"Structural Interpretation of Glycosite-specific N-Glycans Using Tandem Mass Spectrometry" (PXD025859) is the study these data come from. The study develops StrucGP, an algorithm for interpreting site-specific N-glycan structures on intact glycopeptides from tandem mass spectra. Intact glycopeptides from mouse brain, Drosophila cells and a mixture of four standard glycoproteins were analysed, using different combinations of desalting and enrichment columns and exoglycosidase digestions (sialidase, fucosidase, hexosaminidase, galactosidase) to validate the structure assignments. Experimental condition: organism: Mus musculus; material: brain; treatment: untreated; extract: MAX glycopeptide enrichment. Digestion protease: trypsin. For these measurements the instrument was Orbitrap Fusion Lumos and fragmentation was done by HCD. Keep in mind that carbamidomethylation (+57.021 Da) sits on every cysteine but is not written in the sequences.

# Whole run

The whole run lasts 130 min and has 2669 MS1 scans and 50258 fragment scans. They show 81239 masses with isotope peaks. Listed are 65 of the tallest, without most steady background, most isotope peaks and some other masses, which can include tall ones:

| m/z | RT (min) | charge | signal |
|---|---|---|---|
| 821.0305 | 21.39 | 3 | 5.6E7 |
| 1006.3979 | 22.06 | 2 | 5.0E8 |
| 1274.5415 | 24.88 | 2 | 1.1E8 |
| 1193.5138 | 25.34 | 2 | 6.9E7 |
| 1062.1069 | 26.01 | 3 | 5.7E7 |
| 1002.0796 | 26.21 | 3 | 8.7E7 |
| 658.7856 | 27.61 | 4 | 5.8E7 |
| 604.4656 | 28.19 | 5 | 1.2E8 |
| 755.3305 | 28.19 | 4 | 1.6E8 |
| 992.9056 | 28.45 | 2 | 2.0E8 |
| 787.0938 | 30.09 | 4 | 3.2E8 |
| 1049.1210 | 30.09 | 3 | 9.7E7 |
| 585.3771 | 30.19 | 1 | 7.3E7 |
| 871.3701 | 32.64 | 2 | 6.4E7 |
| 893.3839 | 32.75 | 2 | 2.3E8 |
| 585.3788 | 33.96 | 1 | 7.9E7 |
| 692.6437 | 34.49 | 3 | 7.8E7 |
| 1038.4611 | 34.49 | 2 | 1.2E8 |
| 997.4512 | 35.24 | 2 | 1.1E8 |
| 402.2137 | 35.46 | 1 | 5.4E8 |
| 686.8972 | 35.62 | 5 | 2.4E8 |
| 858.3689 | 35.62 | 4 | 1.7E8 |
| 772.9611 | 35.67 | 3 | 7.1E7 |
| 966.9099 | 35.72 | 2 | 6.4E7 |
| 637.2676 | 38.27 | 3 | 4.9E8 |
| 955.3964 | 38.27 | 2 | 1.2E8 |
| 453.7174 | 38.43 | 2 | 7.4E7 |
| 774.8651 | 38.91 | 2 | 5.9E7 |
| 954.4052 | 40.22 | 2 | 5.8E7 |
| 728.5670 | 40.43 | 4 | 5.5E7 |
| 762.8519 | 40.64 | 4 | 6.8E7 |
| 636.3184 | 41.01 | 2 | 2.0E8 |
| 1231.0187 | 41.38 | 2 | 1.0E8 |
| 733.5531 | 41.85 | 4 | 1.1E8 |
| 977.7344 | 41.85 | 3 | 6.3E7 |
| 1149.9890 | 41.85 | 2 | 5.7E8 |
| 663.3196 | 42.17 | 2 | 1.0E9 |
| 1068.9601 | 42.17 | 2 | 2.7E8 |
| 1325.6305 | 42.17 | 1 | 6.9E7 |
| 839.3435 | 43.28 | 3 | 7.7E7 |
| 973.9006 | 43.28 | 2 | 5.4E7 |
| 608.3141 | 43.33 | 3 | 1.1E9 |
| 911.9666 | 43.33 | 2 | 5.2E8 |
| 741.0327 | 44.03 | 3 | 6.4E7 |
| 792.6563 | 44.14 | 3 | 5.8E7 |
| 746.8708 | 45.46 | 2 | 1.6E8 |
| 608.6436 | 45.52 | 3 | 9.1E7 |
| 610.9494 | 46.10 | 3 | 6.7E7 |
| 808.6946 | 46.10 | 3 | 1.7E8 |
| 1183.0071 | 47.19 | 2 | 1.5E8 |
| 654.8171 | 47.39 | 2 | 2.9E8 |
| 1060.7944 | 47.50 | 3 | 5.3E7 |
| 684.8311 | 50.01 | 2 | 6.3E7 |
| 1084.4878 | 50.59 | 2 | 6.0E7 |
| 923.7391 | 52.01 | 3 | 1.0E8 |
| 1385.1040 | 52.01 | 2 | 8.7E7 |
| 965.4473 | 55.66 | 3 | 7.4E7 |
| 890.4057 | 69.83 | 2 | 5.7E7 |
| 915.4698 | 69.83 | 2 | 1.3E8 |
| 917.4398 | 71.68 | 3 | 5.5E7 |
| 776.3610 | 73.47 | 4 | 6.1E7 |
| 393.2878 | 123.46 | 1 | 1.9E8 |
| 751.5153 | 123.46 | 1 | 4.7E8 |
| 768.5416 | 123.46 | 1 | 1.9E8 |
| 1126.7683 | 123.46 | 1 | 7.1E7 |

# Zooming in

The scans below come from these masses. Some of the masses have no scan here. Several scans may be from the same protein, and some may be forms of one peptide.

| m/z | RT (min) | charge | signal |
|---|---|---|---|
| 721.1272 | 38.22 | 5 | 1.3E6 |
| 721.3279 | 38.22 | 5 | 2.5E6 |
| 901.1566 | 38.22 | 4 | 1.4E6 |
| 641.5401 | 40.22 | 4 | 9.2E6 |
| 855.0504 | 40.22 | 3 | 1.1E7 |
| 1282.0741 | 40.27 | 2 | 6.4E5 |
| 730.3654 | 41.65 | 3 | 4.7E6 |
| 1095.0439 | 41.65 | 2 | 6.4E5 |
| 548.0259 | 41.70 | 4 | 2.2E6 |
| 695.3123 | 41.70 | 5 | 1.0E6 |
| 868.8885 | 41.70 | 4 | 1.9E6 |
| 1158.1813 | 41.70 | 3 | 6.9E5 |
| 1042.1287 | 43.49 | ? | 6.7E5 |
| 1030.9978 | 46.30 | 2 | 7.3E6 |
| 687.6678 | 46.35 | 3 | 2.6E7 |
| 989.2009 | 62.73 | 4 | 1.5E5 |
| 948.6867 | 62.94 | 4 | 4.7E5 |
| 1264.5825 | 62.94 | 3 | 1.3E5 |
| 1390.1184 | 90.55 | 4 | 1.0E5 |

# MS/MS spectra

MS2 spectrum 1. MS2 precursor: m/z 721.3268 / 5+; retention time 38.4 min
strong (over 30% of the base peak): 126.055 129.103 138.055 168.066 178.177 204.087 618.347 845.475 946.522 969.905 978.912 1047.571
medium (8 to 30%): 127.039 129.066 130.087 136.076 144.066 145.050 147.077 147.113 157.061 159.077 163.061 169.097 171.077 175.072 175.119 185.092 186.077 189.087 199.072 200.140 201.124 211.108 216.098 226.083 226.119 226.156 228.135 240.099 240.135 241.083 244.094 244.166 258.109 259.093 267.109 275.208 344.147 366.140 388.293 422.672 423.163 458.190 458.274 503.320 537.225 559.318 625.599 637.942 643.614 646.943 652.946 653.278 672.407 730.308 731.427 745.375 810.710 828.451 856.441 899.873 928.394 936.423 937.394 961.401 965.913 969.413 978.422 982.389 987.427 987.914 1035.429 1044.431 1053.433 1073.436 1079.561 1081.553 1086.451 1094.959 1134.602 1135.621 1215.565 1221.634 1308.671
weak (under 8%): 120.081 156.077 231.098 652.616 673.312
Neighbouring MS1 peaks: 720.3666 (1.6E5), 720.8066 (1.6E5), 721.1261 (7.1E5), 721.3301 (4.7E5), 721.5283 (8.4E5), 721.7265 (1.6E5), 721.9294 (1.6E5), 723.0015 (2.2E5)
What each peak is: y1-H2O 129.103, y1-NH3 130.087, y1 147.113, int SAG 216.098, b2-H2O 240.099, b2-NH3 241.083, b2 258.109, y2 275.208, int DLD 344.147, y3 388.293, b7-H2O^2 422.672, b7-NH3^2 423.163, int NIDD 458.190, y4 503.320, b9-NH3^2 537.225, y5 618.347, y6 731.427, y7-NH3 828.451, y7 845.475, b16-H2O^2 899.873, b17-H2O^2 928.394, b17^2 937.394, y8 946.522, b18-H2O^2 978.912, b18^2 987.914, b19-H2O^2 1044.431, y9 1047.571, b19^2 1053.433, b9-NH3 1073.436, b20-H2O^2 1094.959, y10 1134.602, y11 1221.634, y12 1308.671
Match: EQHQHSDLDSN(+0.98)QTHSAGTMTSSSSTTNIDDLKK as its M+1 isotope, probability 50% / EQHQ(+0.98)HSDLDSNQTHSAGTMTSSSSTTNIDDLKK as its M+1 isotope, probability 35%
Protein: Cytoskeleton-associated protein 5 (Ckap5, A2AGT5)

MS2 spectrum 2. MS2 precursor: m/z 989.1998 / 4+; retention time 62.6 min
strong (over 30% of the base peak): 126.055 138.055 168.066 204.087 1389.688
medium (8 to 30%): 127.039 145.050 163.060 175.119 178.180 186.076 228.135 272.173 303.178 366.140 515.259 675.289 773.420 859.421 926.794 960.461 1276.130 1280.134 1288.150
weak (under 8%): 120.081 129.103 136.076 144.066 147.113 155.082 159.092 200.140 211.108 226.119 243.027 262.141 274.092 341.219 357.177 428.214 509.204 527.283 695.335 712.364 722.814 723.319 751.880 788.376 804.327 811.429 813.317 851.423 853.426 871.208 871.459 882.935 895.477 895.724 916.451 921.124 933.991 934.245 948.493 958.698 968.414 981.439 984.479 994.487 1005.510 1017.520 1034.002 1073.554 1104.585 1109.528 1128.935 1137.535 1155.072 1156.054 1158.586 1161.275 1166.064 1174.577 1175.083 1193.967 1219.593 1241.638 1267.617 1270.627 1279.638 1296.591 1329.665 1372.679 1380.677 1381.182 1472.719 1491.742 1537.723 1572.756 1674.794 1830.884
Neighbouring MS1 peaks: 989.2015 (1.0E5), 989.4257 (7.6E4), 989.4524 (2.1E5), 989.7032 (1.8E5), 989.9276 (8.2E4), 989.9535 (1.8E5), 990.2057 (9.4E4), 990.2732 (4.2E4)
What each peak is: Imm-F 120.081, ox HexNAc fragment 138.055, ox HexNAc fragment 144.066, ox HexNAc-2H2O 168.066, y1 175.119, ox HexNAc-H2O 186.076, a2 200.140, ox HexNAc 204.087, b2-NH3 211.108, b2 228.135, y3 303.178, b3 341.219, int LEN 357.177, ox HexHexNAc 366.140, y5 515.259, y6 675.289, b6-NH3 695.335, b6 712.364, b13^2 751.880, y7 788.376, b7 811.429, y16^2 882.935, Y1^3 926.794, b8 948.493, y9 960.461, Y2^3 994.487, b9 1005.510, y10 1073.554, b10 1104.585, y20-NH3^2 1109.528, y21-NH3^2 1166.064, y21^2 1174.577, y21^2 isotope 1175.083, b11 1241.638, Y0^2 1288.150, Y1^2 1389.688
Match: VQLENQVHGVHFN(+1378.48)ITAICPDGAR, probability 90%
Protein: Integrin beta-8 (Itgb8, Q0VBD0)

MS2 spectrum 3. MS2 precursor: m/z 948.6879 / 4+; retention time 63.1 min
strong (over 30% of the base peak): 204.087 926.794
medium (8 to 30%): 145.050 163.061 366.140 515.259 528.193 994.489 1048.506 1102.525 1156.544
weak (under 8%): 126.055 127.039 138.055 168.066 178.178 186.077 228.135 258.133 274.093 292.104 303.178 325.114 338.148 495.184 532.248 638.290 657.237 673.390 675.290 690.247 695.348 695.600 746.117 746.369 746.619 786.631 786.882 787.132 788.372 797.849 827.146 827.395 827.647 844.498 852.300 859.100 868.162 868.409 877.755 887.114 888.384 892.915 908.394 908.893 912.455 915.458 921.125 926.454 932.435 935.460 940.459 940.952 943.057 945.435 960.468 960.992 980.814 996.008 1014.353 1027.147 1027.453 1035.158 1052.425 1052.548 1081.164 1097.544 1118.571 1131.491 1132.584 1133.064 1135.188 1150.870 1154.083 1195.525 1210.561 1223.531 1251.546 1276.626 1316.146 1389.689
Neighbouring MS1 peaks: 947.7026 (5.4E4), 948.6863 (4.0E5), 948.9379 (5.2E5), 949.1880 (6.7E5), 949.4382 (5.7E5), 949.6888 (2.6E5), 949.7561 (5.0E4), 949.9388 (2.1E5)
What each peak is: ox HexNAc fragment 138.055, ox HexNAc-2H2O 168.066, ox HexNAc-H2O 186.077, ox HexNAc 204.087, b2 228.135, y5^2 258.133, y3 303.178, y6^2 338.148, ox HexHexNAc 366.140, y5 515.259, ox Hex2HexNAc 528.193, y6 675.290, Y2^4 746.117, Y2^4 isotope 746.369, Y2^4 2nd isotope 746.619, Y3^4 786.631, Y3^4 isotope 786.882, Y3^4 2nd isotope 787.132, y7 788.372, Y4^4 827.146, Y4^4 isotope 827.395, Y4^4 2nd isotope 827.647, Y0^3 859.100, Y1^3 926.794, y9 960.468, Y2^3 994.489, Y3^3 1048.506, Y4^3 1102.525, Y1^2 1389.689
Match: VQLENQVHGVHFNITAICPDGAR carrying about 1216 Da of N-glycan of unsettled composition, probability 90%
Protein: Integrin beta-8 (Itgb8, Q0VBD0)

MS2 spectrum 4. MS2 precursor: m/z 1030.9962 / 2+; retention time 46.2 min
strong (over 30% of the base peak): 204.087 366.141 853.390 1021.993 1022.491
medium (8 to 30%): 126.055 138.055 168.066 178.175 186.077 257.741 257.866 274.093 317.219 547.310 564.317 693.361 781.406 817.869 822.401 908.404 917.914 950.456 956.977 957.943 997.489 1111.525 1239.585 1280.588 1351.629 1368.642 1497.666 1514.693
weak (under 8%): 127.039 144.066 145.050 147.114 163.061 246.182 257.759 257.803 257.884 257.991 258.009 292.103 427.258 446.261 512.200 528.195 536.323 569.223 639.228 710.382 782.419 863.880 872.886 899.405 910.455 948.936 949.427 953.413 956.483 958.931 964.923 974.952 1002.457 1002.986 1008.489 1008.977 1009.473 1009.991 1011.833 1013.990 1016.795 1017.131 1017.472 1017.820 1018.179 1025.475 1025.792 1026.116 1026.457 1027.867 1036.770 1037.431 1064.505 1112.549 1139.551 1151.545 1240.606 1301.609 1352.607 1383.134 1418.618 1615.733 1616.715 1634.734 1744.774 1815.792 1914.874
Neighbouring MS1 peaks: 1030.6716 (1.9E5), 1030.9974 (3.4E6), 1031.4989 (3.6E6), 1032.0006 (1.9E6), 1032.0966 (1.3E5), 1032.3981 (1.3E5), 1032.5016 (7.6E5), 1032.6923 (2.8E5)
What each peak is: y1 147.114, y2 246.182, y3 317.219, b4 427.258, y4 446.261, a5 536.323, y5 547.310, b5 564.317, b6 693.361, y6 710.382, y7 781.406, y14^2 817.869, b7 822.401, y15^2 853.390, b15-H2O^2 863.880, b15^2 872.886, b16-H2O^2 899.405, b16^2 908.404, y8 910.455, y16^2 917.914, b17-H2O^2 948.936, b17-NH3^2 949.427, b8 950.456, b17^2 957.943, y9 997.489, precursor-H2O^2 1021.993, precursor-NH3^2 1022.491, b9 1064.505, y10 1111.525, b10 1151.545, y11 1239.585, b11 1280.588, b12 1351.629, y12 1368.642, y13 1497.666, b13 1514.693, b14 1615.733, y14-H2O 1616.715, y14 1634.734, b15 1744.774, b16 1815.792, b17 1914.874
Match: LLEAHEEQNSEAYTEAVK, probability 99%
Protein: Beta-soluble NSF attachment protein (Napb, P28663)

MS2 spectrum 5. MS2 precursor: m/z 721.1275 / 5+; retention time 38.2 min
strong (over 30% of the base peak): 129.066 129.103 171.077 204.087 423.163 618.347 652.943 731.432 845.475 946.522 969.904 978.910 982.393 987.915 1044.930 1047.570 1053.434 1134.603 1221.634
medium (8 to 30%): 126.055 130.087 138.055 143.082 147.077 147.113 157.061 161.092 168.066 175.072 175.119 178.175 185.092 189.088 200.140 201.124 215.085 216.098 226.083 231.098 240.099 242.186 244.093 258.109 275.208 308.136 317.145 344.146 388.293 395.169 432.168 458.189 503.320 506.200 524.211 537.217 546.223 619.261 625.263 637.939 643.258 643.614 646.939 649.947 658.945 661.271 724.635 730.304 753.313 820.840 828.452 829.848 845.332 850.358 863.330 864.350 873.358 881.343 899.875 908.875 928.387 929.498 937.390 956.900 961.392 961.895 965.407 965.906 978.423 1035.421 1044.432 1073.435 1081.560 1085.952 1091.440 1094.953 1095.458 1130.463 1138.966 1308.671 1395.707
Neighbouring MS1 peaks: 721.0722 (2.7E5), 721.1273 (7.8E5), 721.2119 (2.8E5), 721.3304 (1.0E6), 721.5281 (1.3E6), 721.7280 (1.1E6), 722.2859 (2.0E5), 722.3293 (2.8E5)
What each peak is: int AG 129.066, y1-H2O 129.103, y1-NH3 130.087, int SS-CO 147.077, y1 147.113, int SS-H2O 157.061, int TS-CO 161.092, int TS-H2O 171.077, int SS 175.072, int TS 189.088, int TN 216.098, b2-H2O 240.099, int LK 242.186, b2 258.109, y2 275.208, int TTN 317.145, int DLD 344.146, y3 388.293, b3 395.169, b7-H2O^2 423.163, b7^2 432.168, int NIDD 458.189, y4 503.320, b4-H2O 506.200, b4 524.211, b9-H2O^2 537.217, b9^2 546.223, y5 618.347, b17^3 625.263, b5-H2O 643.258, b18^3 658.945, b5 661.271, y6 731.432, b14-H2O^2 820.840, y7-NH3 828.452, b14^2 829.848, y7 845.475, b7 863.330, b15-H2O^2 864.350, b15^2 873.358, b16-H2O^2 899.875, b16^2 908.875, b17-H2O^2 928.387, y8-NH3 929.498, b17^2 937.390, y8 946.522, b18-H2O^2 978.910, b18^2 987.915, b19-H2O^2 1044.432, b19-NH3^2 1044.930, y9 1047.570, b19^2 1053.434, b9-H2O 1073.435, b9 1091.440, b20-H2O^2 1094.953, b20-H2O^2 isotope 1095.458, y10 1134.603, b21-NH3^2 1138.966, y11 1221.634, y12 1308.671, y13 1395.707
Match: EQHQ(+0.98)HSDLDSNQTHSAGTMTSSSSTTNIDDLKK, probability 98%
Protein: Cytoskeleton-associated protein 5 (Ckap5, A2AGT5)

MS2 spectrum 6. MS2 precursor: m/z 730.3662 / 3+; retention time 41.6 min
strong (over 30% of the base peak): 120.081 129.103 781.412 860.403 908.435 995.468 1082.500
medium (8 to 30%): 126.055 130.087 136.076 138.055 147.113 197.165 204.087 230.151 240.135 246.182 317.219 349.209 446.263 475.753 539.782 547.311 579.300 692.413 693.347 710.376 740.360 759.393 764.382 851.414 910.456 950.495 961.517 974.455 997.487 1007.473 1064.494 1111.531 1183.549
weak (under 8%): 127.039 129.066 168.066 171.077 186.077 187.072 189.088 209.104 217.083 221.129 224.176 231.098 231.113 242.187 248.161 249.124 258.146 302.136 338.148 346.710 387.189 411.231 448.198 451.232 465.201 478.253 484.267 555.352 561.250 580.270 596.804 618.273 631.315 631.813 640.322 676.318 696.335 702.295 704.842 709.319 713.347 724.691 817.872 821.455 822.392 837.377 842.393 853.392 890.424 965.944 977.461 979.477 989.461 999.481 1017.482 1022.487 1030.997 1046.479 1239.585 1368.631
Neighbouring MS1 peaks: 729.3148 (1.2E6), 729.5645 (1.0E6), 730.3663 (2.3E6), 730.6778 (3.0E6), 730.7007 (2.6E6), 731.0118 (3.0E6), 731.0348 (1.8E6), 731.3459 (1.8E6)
Compared with scan 4, this peptide measures about 128.10 Da heavier. Recurring here: that scan's y7, y8, y9, y10, y11, y12, y14^2 and y15^2. Shifted by that mass: that scan's b4 to 555.352 (b5 here), b5 to 692.413 (b6 here), b6 to 821.455 (b7 here), b7 to 950.495 (b8 here).
What each peak is: y1-H2O 129.103, y1-NH3 130.087, Imm-Y 136.076, y1 147.113, b2-H2O 224.176, b2 242.187, y2 246.182, int TEA 302.136, y3 317.219, int EAH 338.148, b6^2 346.710, b7^2 411.231, y4 446.263, int LEAH 451.232, int EAYT 465.201, b8^2 475.753, b9^2 539.782, y5 547.311, b5 555.352, b10^2 596.804, b11-H2O^2 631.315, b11-NH3^2 631.813, b11^2 640.322, b6 692.413, y6-NH3 693.347, b12-NH3^2 696.335, b12^2 704.842, y6 710.376, precursor-NH3^3 724.691, b13^2 740.360, y7-NH3 764.382, y7 781.412, y14^2 817.872, b7 821.455, y15^2 853.392, y8 910.456, b8 950.495, y17-NH3^2 965.944, y17^2 974.455, y9-H2O 979.477, y9 997.487, y18-NH3^2 1022.487, y18^2 1030.997, y10 1111.531, y11 1239.585, y12 1368.631
Match: KLLEAHEEQNSEAYTEAVK, probability 99%
Protein: Beta-soluble NSF attachment protein (Napb, P28663)

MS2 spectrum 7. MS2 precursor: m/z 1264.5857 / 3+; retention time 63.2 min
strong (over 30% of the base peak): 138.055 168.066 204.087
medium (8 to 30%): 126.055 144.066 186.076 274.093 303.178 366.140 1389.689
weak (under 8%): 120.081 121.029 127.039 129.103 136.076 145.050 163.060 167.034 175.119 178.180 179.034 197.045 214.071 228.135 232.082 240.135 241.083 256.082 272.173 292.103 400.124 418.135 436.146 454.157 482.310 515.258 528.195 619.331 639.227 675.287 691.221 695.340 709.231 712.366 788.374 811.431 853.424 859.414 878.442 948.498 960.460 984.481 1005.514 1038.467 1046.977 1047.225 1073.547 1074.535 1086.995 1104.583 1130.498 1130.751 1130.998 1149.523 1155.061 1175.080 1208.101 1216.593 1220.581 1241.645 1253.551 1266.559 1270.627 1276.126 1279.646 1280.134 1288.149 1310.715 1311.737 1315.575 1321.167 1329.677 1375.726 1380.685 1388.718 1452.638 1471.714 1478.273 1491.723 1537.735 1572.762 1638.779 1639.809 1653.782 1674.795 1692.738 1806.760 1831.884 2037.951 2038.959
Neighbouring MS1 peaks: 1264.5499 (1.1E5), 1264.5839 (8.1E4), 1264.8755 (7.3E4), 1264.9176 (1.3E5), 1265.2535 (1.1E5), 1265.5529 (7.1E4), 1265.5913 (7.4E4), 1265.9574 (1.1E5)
What each peak is: Imm-F 120.081, ox HexNAc fragment 138.055, ox HexNAc fragment 144.066, ox HexNAc-2H2O 168.066, y1 175.119, ox HexNAc-H2O 186.076, ox HexNAc 204.087, b2 228.135, y3 303.178, ox HexHexNAc 366.140, y5 515.258, ox Hex2HexNAc 528.195, y6 675.287, b6-NH3 695.340, b6 712.366, y7 788.374, b7 811.431, y8 859.414, b8 948.498, y9 960.460, b9 1005.514, y10 1073.547, b10 1104.583, b11 1241.645, Y0^2 1288.149, b12 1388.718, Y1^2 1389.689, y13 1471.714
Match: VQLENQVHGVHFNITAICPDGAR carrying about 1216 Da of N-glycan of unsettled composition, probability 90%
Protein: Integrin beta-8 (Itgb8, Q0VBD0)

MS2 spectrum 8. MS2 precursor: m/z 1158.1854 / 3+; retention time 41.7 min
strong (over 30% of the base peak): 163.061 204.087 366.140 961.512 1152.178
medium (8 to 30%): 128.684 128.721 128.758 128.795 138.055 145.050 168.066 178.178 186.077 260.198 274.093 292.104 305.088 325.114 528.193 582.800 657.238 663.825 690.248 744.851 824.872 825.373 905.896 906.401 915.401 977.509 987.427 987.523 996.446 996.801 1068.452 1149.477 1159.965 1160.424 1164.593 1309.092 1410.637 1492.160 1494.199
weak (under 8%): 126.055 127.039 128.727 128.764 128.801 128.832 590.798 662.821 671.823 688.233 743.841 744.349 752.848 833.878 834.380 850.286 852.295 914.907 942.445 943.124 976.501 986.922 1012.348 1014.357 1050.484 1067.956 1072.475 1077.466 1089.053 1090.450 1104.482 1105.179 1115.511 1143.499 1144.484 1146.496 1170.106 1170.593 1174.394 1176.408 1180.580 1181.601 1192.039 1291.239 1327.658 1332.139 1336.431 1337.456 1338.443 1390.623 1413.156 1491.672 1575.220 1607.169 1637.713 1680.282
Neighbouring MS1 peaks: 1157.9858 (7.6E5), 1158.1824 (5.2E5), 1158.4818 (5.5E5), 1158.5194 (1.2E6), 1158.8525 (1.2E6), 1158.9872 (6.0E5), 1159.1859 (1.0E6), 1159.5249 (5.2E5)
What each peak is: y2 260.198, y11^2 590.798, b18^2 987.427, y30^3 1072.475, b9 1090.450, precursor-H2O^3 1152.178, y11 1180.580, y23^2 1192.039, b28^2 1492.160, b30^2 1607.169
Match: EQHQHSDLDSNQTHSAGTMTSSSSTTNIDDLK, probability 60%
Protein: Cytoskeleton-associated protein 5 (Ckap5, A2AGT5), if the peptide is right

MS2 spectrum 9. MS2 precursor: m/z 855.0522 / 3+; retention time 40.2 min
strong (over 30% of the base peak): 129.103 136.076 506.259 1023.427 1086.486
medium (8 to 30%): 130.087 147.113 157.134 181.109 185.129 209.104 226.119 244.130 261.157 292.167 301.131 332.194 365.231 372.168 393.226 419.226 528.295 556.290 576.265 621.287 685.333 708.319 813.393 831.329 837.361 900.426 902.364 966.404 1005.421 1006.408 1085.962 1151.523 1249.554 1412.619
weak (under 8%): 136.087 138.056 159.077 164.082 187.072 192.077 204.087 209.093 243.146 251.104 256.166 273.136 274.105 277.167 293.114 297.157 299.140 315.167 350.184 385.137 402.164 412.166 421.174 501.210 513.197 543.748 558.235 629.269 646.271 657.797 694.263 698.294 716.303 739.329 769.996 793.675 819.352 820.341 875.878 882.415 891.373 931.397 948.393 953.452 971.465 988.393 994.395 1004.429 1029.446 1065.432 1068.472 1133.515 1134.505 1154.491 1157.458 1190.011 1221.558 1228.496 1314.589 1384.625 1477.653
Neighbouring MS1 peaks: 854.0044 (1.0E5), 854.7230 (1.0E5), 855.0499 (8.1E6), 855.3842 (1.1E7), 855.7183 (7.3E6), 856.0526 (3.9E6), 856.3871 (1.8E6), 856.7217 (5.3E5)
What each peak is: y1-H2O 129.103, y1-NH3 130.087, Imm-Y 136.076, y1 147.113, a2 157.134, int SA 159.077, int AH-CO 181.109, b2 185.129, int AD 187.072, int AH 209.104, y2-H2O 243.146, y2-NH3 244.130, b3 256.166, y2 261.157, int HY-CO 273.136, int SAD 274.105, int YK 292.167, int YE 293.114, int HY 301.131, y3-NH3 315.167, y3 332.194, a4 365.231, int AHY 372.168, b4 393.226, int QSAD 402.164, y4 419.226, int YEQ 421.174, int AHYE 501.210, y5 506.259, int ADYY 513.197, a5 528.295, b10^2 543.748, b5 556.290, int HYEQ 558.235, y11^2 576.265, y6 621.287, y12^2 657.797, b6 685.333, b12-NH3^2 698.294, y7 708.319, y13^2 739.329, y20^3 769.996, y21^3 793.675, b7 813.393, y8-H2O 819.352, y8-NH3 820.341, y8 837.361, y16^2 875.878, b8-H2O 882.415, b8 900.426, y17-NH3^2 931.397, y9-H2O 948.393, b9-H2O 953.452, y9 966.404, b9 971.465, y18^2 1004.429, y10-H2O 1005.421, y10-NH3 1006.408, y10 1023.427, b18^2 1029.446, b10-H2O 1068.472, y19^2 1085.962, b10 1086.486, y11-H2O 1133.515, y11-NH3 1134.505, y11 1151.523, y20^2 1154.491, y21^2 1190.011, a11 1221.558, b11 1249.554, y12 1314.589, a12 1384.625, b12 1412.619, y13 1477.653
Match: AIAHYEQSADYYKGEESN(+0.98)SSANK, probability 99%
Protein: Beta-soluble NSF attachment protein (Napb, P28663) (or a close relative)

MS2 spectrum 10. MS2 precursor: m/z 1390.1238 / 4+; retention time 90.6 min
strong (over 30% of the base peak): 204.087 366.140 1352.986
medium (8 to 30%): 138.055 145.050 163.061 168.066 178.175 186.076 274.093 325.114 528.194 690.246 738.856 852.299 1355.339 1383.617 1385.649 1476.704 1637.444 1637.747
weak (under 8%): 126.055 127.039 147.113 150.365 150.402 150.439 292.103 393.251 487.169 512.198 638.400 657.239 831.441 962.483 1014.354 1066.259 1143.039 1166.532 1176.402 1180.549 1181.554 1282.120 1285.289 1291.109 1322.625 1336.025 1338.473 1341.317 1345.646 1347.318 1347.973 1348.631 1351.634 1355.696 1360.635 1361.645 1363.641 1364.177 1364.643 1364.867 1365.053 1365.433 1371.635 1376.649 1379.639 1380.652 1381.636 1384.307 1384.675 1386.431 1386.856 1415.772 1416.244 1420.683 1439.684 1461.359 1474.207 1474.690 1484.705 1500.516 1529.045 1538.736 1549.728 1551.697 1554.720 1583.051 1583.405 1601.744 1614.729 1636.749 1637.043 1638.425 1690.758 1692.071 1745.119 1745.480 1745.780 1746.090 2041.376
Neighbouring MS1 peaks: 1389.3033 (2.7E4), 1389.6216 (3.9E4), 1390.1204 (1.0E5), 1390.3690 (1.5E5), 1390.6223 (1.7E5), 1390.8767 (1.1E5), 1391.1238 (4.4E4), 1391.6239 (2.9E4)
What each peak is: ox HexNAc fragment 138.055, y1 147.113, ox HexNAc-2H2O 168.066, ox HexNAc-H2O 186.076, ox HexNAc 204.087, ox HexHexNAc 366.140, y3 393.251, ox Hex2HexNAc 528.194, y12^2 738.856, y6 831.441, y7 962.483, y9 1180.549, y9 isotope 1181.554, Y0^3 1285.289, Y1^3 1352.986, y11-H2O 1361.645, y11 1379.639, y11 isotope 1380.652, Y2^3 1420.683, Y3^3 1474.690, y12 1476.704
Match: HLSFGEDYPGIVNPLDHTNVTAPQASMMFQYFVK with an N-glycan of about 1703 Da, composition not settled, taking the precursor as the M+1 isotope peak, probability 90%
Protein: Endoplasmic reticulum-Golgi intermediate compartment protein 3 (Ergic3, Q9CQE7)

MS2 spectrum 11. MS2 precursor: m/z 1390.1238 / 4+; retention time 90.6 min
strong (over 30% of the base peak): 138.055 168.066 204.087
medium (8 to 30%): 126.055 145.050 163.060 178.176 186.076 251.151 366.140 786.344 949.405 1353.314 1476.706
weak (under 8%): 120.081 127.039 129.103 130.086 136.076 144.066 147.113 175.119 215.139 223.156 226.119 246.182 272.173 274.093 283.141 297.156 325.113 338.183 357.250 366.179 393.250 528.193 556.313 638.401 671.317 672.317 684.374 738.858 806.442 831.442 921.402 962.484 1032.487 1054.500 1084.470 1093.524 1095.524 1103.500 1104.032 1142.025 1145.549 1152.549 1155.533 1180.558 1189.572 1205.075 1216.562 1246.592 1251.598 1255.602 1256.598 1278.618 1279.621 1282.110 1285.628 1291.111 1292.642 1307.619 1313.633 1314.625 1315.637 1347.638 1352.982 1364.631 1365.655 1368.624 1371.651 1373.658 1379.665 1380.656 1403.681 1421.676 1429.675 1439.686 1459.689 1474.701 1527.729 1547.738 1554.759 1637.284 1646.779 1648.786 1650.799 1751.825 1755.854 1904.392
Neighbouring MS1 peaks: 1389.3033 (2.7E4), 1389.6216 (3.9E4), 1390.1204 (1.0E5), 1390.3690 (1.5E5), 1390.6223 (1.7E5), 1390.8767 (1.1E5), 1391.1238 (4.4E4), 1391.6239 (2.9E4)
What each peak is: Imm-F 120.081, y1-H2O 129.103, y1-NH3 130.086, Imm-Y 136.076, ox HexNAc fragment 138.055, ox HexNAc fragment 144.066, y1 147.113, ox HexNAc-2H2O 168.066, ox HexNAc-H2O 186.076, ox HexNAc 204.087, a2 223.156, int PQ 226.119, y2 246.182, b2 251.151, int APQ 297.156, b3 338.183, ox HexHexNAc 366.140, int LDH 366.179, y3 393.250, ox Hex2HexNAc 528.193, y4 556.313, b6 671.317, y5 684.374, y12^2 738.858, b7 786.344, y6 831.442, b8 949.405, y7 962.484, y8 1093.524, b21-NH3^2 1145.549, y9 1180.558, b22^2 1189.572, b11 1216.562, y10 1251.598, b12 1315.637, Y1^3 1352.982, Y1^3 isotope 1353.314, y11 1379.665, b13 1429.675, y12-NH3 1459.689, Y3^3 1474.701, y12 1476.706, y13 1547.738, y14 1648.786
Match: HLSFGEDYPGIVNPLDHTNVTAPQASMMFQYFVK plus an N-glycan near 1703 Da; its composition is open, taking the precursor as the M+1 isotope peak, probability 90%
Protein: Endoplasmic reticulum-Golgi intermediate compartment protein 3 (Ergic3, Q9CQE7)

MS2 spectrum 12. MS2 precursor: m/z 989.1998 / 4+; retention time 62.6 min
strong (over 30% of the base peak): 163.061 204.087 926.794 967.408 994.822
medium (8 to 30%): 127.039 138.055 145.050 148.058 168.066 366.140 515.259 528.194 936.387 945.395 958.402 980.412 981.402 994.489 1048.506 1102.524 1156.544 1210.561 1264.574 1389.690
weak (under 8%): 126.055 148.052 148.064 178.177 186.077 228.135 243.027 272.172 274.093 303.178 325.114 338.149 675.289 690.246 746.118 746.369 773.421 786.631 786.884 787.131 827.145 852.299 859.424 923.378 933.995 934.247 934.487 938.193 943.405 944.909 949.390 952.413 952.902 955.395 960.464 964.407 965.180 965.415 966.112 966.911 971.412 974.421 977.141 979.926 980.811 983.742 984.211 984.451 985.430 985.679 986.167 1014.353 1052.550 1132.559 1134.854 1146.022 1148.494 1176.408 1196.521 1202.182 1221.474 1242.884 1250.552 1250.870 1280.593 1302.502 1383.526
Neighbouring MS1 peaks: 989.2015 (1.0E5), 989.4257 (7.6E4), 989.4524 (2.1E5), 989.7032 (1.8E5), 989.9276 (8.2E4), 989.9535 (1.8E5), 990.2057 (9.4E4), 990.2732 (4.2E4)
What each peak is: ox HexNAc fragment 138.055, ox HexNAc-2H2O 168.066, ox HexNAc-H2O 186.077, ox HexNAc 204.087, b2 228.135, y3 303.178, y6^2 338.149, ox HexHexNAc 366.140, y5 515.259, ox Hex2HexNAc 528.194, y6 675.289, Y2^4 746.118, Y2^4 isotope 746.369, Y3^4 786.631, Y3^4 isotope 786.884, Y3^4 2nd isotope 787.131, Y4^4 827.145, Y1^3 926.794, y9 960.464, Y2^3 994.489, Y2^3 isotope 994.822, Y3^3 1048.506, Y4^3 1102.524, Y1^2 1389.690
Match: VQLENQVHGVHFN(+1378.48)ITAICPDGAR, probability 90%
Protein: Integrin beta-8 (Itgb8, Q0VBD0)

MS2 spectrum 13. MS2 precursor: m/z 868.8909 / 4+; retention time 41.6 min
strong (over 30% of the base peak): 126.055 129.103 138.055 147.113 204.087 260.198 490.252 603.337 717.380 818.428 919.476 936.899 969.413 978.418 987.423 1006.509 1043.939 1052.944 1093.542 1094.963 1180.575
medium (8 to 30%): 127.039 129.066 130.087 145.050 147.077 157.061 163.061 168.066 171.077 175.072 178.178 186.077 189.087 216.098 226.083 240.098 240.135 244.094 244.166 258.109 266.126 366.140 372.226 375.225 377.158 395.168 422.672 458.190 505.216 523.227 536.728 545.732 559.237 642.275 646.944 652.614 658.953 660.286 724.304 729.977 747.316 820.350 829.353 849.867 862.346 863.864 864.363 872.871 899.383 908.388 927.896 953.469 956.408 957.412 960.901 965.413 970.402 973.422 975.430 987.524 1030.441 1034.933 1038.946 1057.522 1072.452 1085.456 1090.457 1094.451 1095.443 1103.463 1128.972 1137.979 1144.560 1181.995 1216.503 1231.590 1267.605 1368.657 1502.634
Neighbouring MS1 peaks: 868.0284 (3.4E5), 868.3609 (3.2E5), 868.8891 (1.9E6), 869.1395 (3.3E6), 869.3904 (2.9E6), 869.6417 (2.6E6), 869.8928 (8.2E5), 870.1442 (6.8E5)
Against scan 5, the neutral mass is about 129.07 Da lighter. Shared peaks include scan 5's b2, b3 and y1. Shifted by that mass, divided by the ion's charge: scan 5's b17^2 to 872.871 (b15^2 here).
What each peak is: int AG 129.066, y1-H2O 129.103, y1-NH3 130.087, int SS-CO 147.077, y1 147.113, int SS-H2O 157.061, int TS-H2O 171.077, int SS 175.072, int TS 189.087, int TN 216.098, b2-H2O 240.098, b2 258.109, y2 260.198, int QH 266.126, y3 375.225, b3-H2O 377.158, b3 395.168, b7-H2O^2 422.672, int NIDD 458.190, y4 490.252, b4-H2O 505.216, b4 523.227, b9-H2O^2 536.728, b9^2 545.732, y5 603.337, b5-H2O 642.275, b5 660.286, y6 717.380, b6 747.316, y7 818.428, b14-H2O^2 820.350, b14^2 829.353, b7 862.346, b15-H2O^2 863.864, b15-NH3^2 864.363, b15^2 872.871, b16-H2O^2 899.383, b16^2 908.388, y8 919.476, b17-H2O^2 927.896, b17^2 936.899, b27^3 957.412, b8 975.430, b18-H2O^2 978.418, b18^2 987.423, y9 1006.509, b19-H2O^2 1043.939, b19^2 1052.944, b9-H2O 1072.452, b9 1090.457, y10 1093.542, b20-NH3^2 1094.963, b20^2 1103.463, b21-H2O^2 1137.979, y11 1180.575, b22-NH3^2 1181.995, y12 1267.605, y13 1368.657, b13-H2O 1502.634
Match: EQHQHSDLDSNQTHSAGTMTSSSSTTNIDDLK, probability 99%
Protein: Cytoskeleton-associated protein 5 (Ckap5, A2AGT5)

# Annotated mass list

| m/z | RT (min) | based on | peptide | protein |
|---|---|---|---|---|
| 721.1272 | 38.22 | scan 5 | EQHQ(+0.98)HSDLDSNQTHSAGTMTSSSSTTNIDDLKK | Ckap5 |
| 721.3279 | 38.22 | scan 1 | EQHQHSDLDSN(+0.98)QTHSAGTMTSSSSTTNIDDLKK as its M+1 isotope (uncertain) | Ckap5 |
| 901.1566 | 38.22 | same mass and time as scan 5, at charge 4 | EQHQ(+0.98)HSDLDSNQTHSAGTMTSSSSTTNIDDLKK | Ckap5 |
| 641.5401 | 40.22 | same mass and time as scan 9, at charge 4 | AIAHYEQSADYYKGEESN(+0.98)SSANK | Napb (or a close relative) |
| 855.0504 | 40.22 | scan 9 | AIAHYEQSADYYKGEESN(+0.98)SSANK | Napb (or a close relative) |
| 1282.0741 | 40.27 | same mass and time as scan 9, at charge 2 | AIAHYEQSADYYKGEESN(+0.98)SSANK | Napb (or a close relative) |
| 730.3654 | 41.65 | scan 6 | KLLEAHEEQNSEAYTEAVK | Napb |
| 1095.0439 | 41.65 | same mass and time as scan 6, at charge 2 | KLLEAHEEQNSEAYTEAVK | Napb |
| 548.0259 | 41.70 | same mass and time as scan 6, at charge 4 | KLLEAHEEQNSEAYTEAVK | Napb |
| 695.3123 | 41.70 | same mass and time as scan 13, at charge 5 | EQHQHSDLDSNQTHSAGTMTSSSSTTNIDDLK | Ckap5 |
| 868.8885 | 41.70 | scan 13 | EQHQHSDLDSNQTHSAGTMTSSSSTTNIDDLK | Ckap5 |
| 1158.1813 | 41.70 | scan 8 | EQHQHSDLDSNQTHSAGTMTSSSSTTNIDDLK (uncertain) | Ckap5, if the peptide is right |
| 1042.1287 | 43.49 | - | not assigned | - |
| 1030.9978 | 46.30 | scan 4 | LLEAHEEQNSEAYTEAVK | Napb |
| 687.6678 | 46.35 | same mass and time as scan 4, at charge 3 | LLEAHEEQNSEAYTEAVK | Napb |
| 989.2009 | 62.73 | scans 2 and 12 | VQLENQVHGVHFN(+1378.48)ITAICPDGAR | Itgb8 |
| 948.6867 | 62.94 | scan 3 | VQLENQVHGVHFNITAICPDGAR plus an N-glycan near 1216 Da; its composition is open | Itgb8 |
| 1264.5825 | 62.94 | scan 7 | VQLENQVHGVHFNITAICPDGAR, glycosylated (about 1216 Da of glycan, composition uncertain) | Itgb8 |
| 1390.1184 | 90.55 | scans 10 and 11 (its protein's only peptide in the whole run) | HLSFGEDYPGIVNPLDHTNVTAPQASMMFQYFVK carrying about 1703 Da of N-glycan of unsettled composition, taking the precursor as the M+1 isotope peak | Ergic3 (rests on one peptide) |

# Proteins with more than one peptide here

- Scans 1, 5 and 13: 2 peptides of Cytoskeleton-associated protein 5 (Ckap5, A2AGT5). These scans cover residues 1990-2022 of its 2032 residues. Scan 8 may belong here too.
- Scans 4, 6 and 9: 3 peptides of Beta-soluble NSF attachment protein (Napb, P28663). These scans cover residues 141-163 and 246-264 of its 298 residues. 1 of the peptides could also come from a close relative.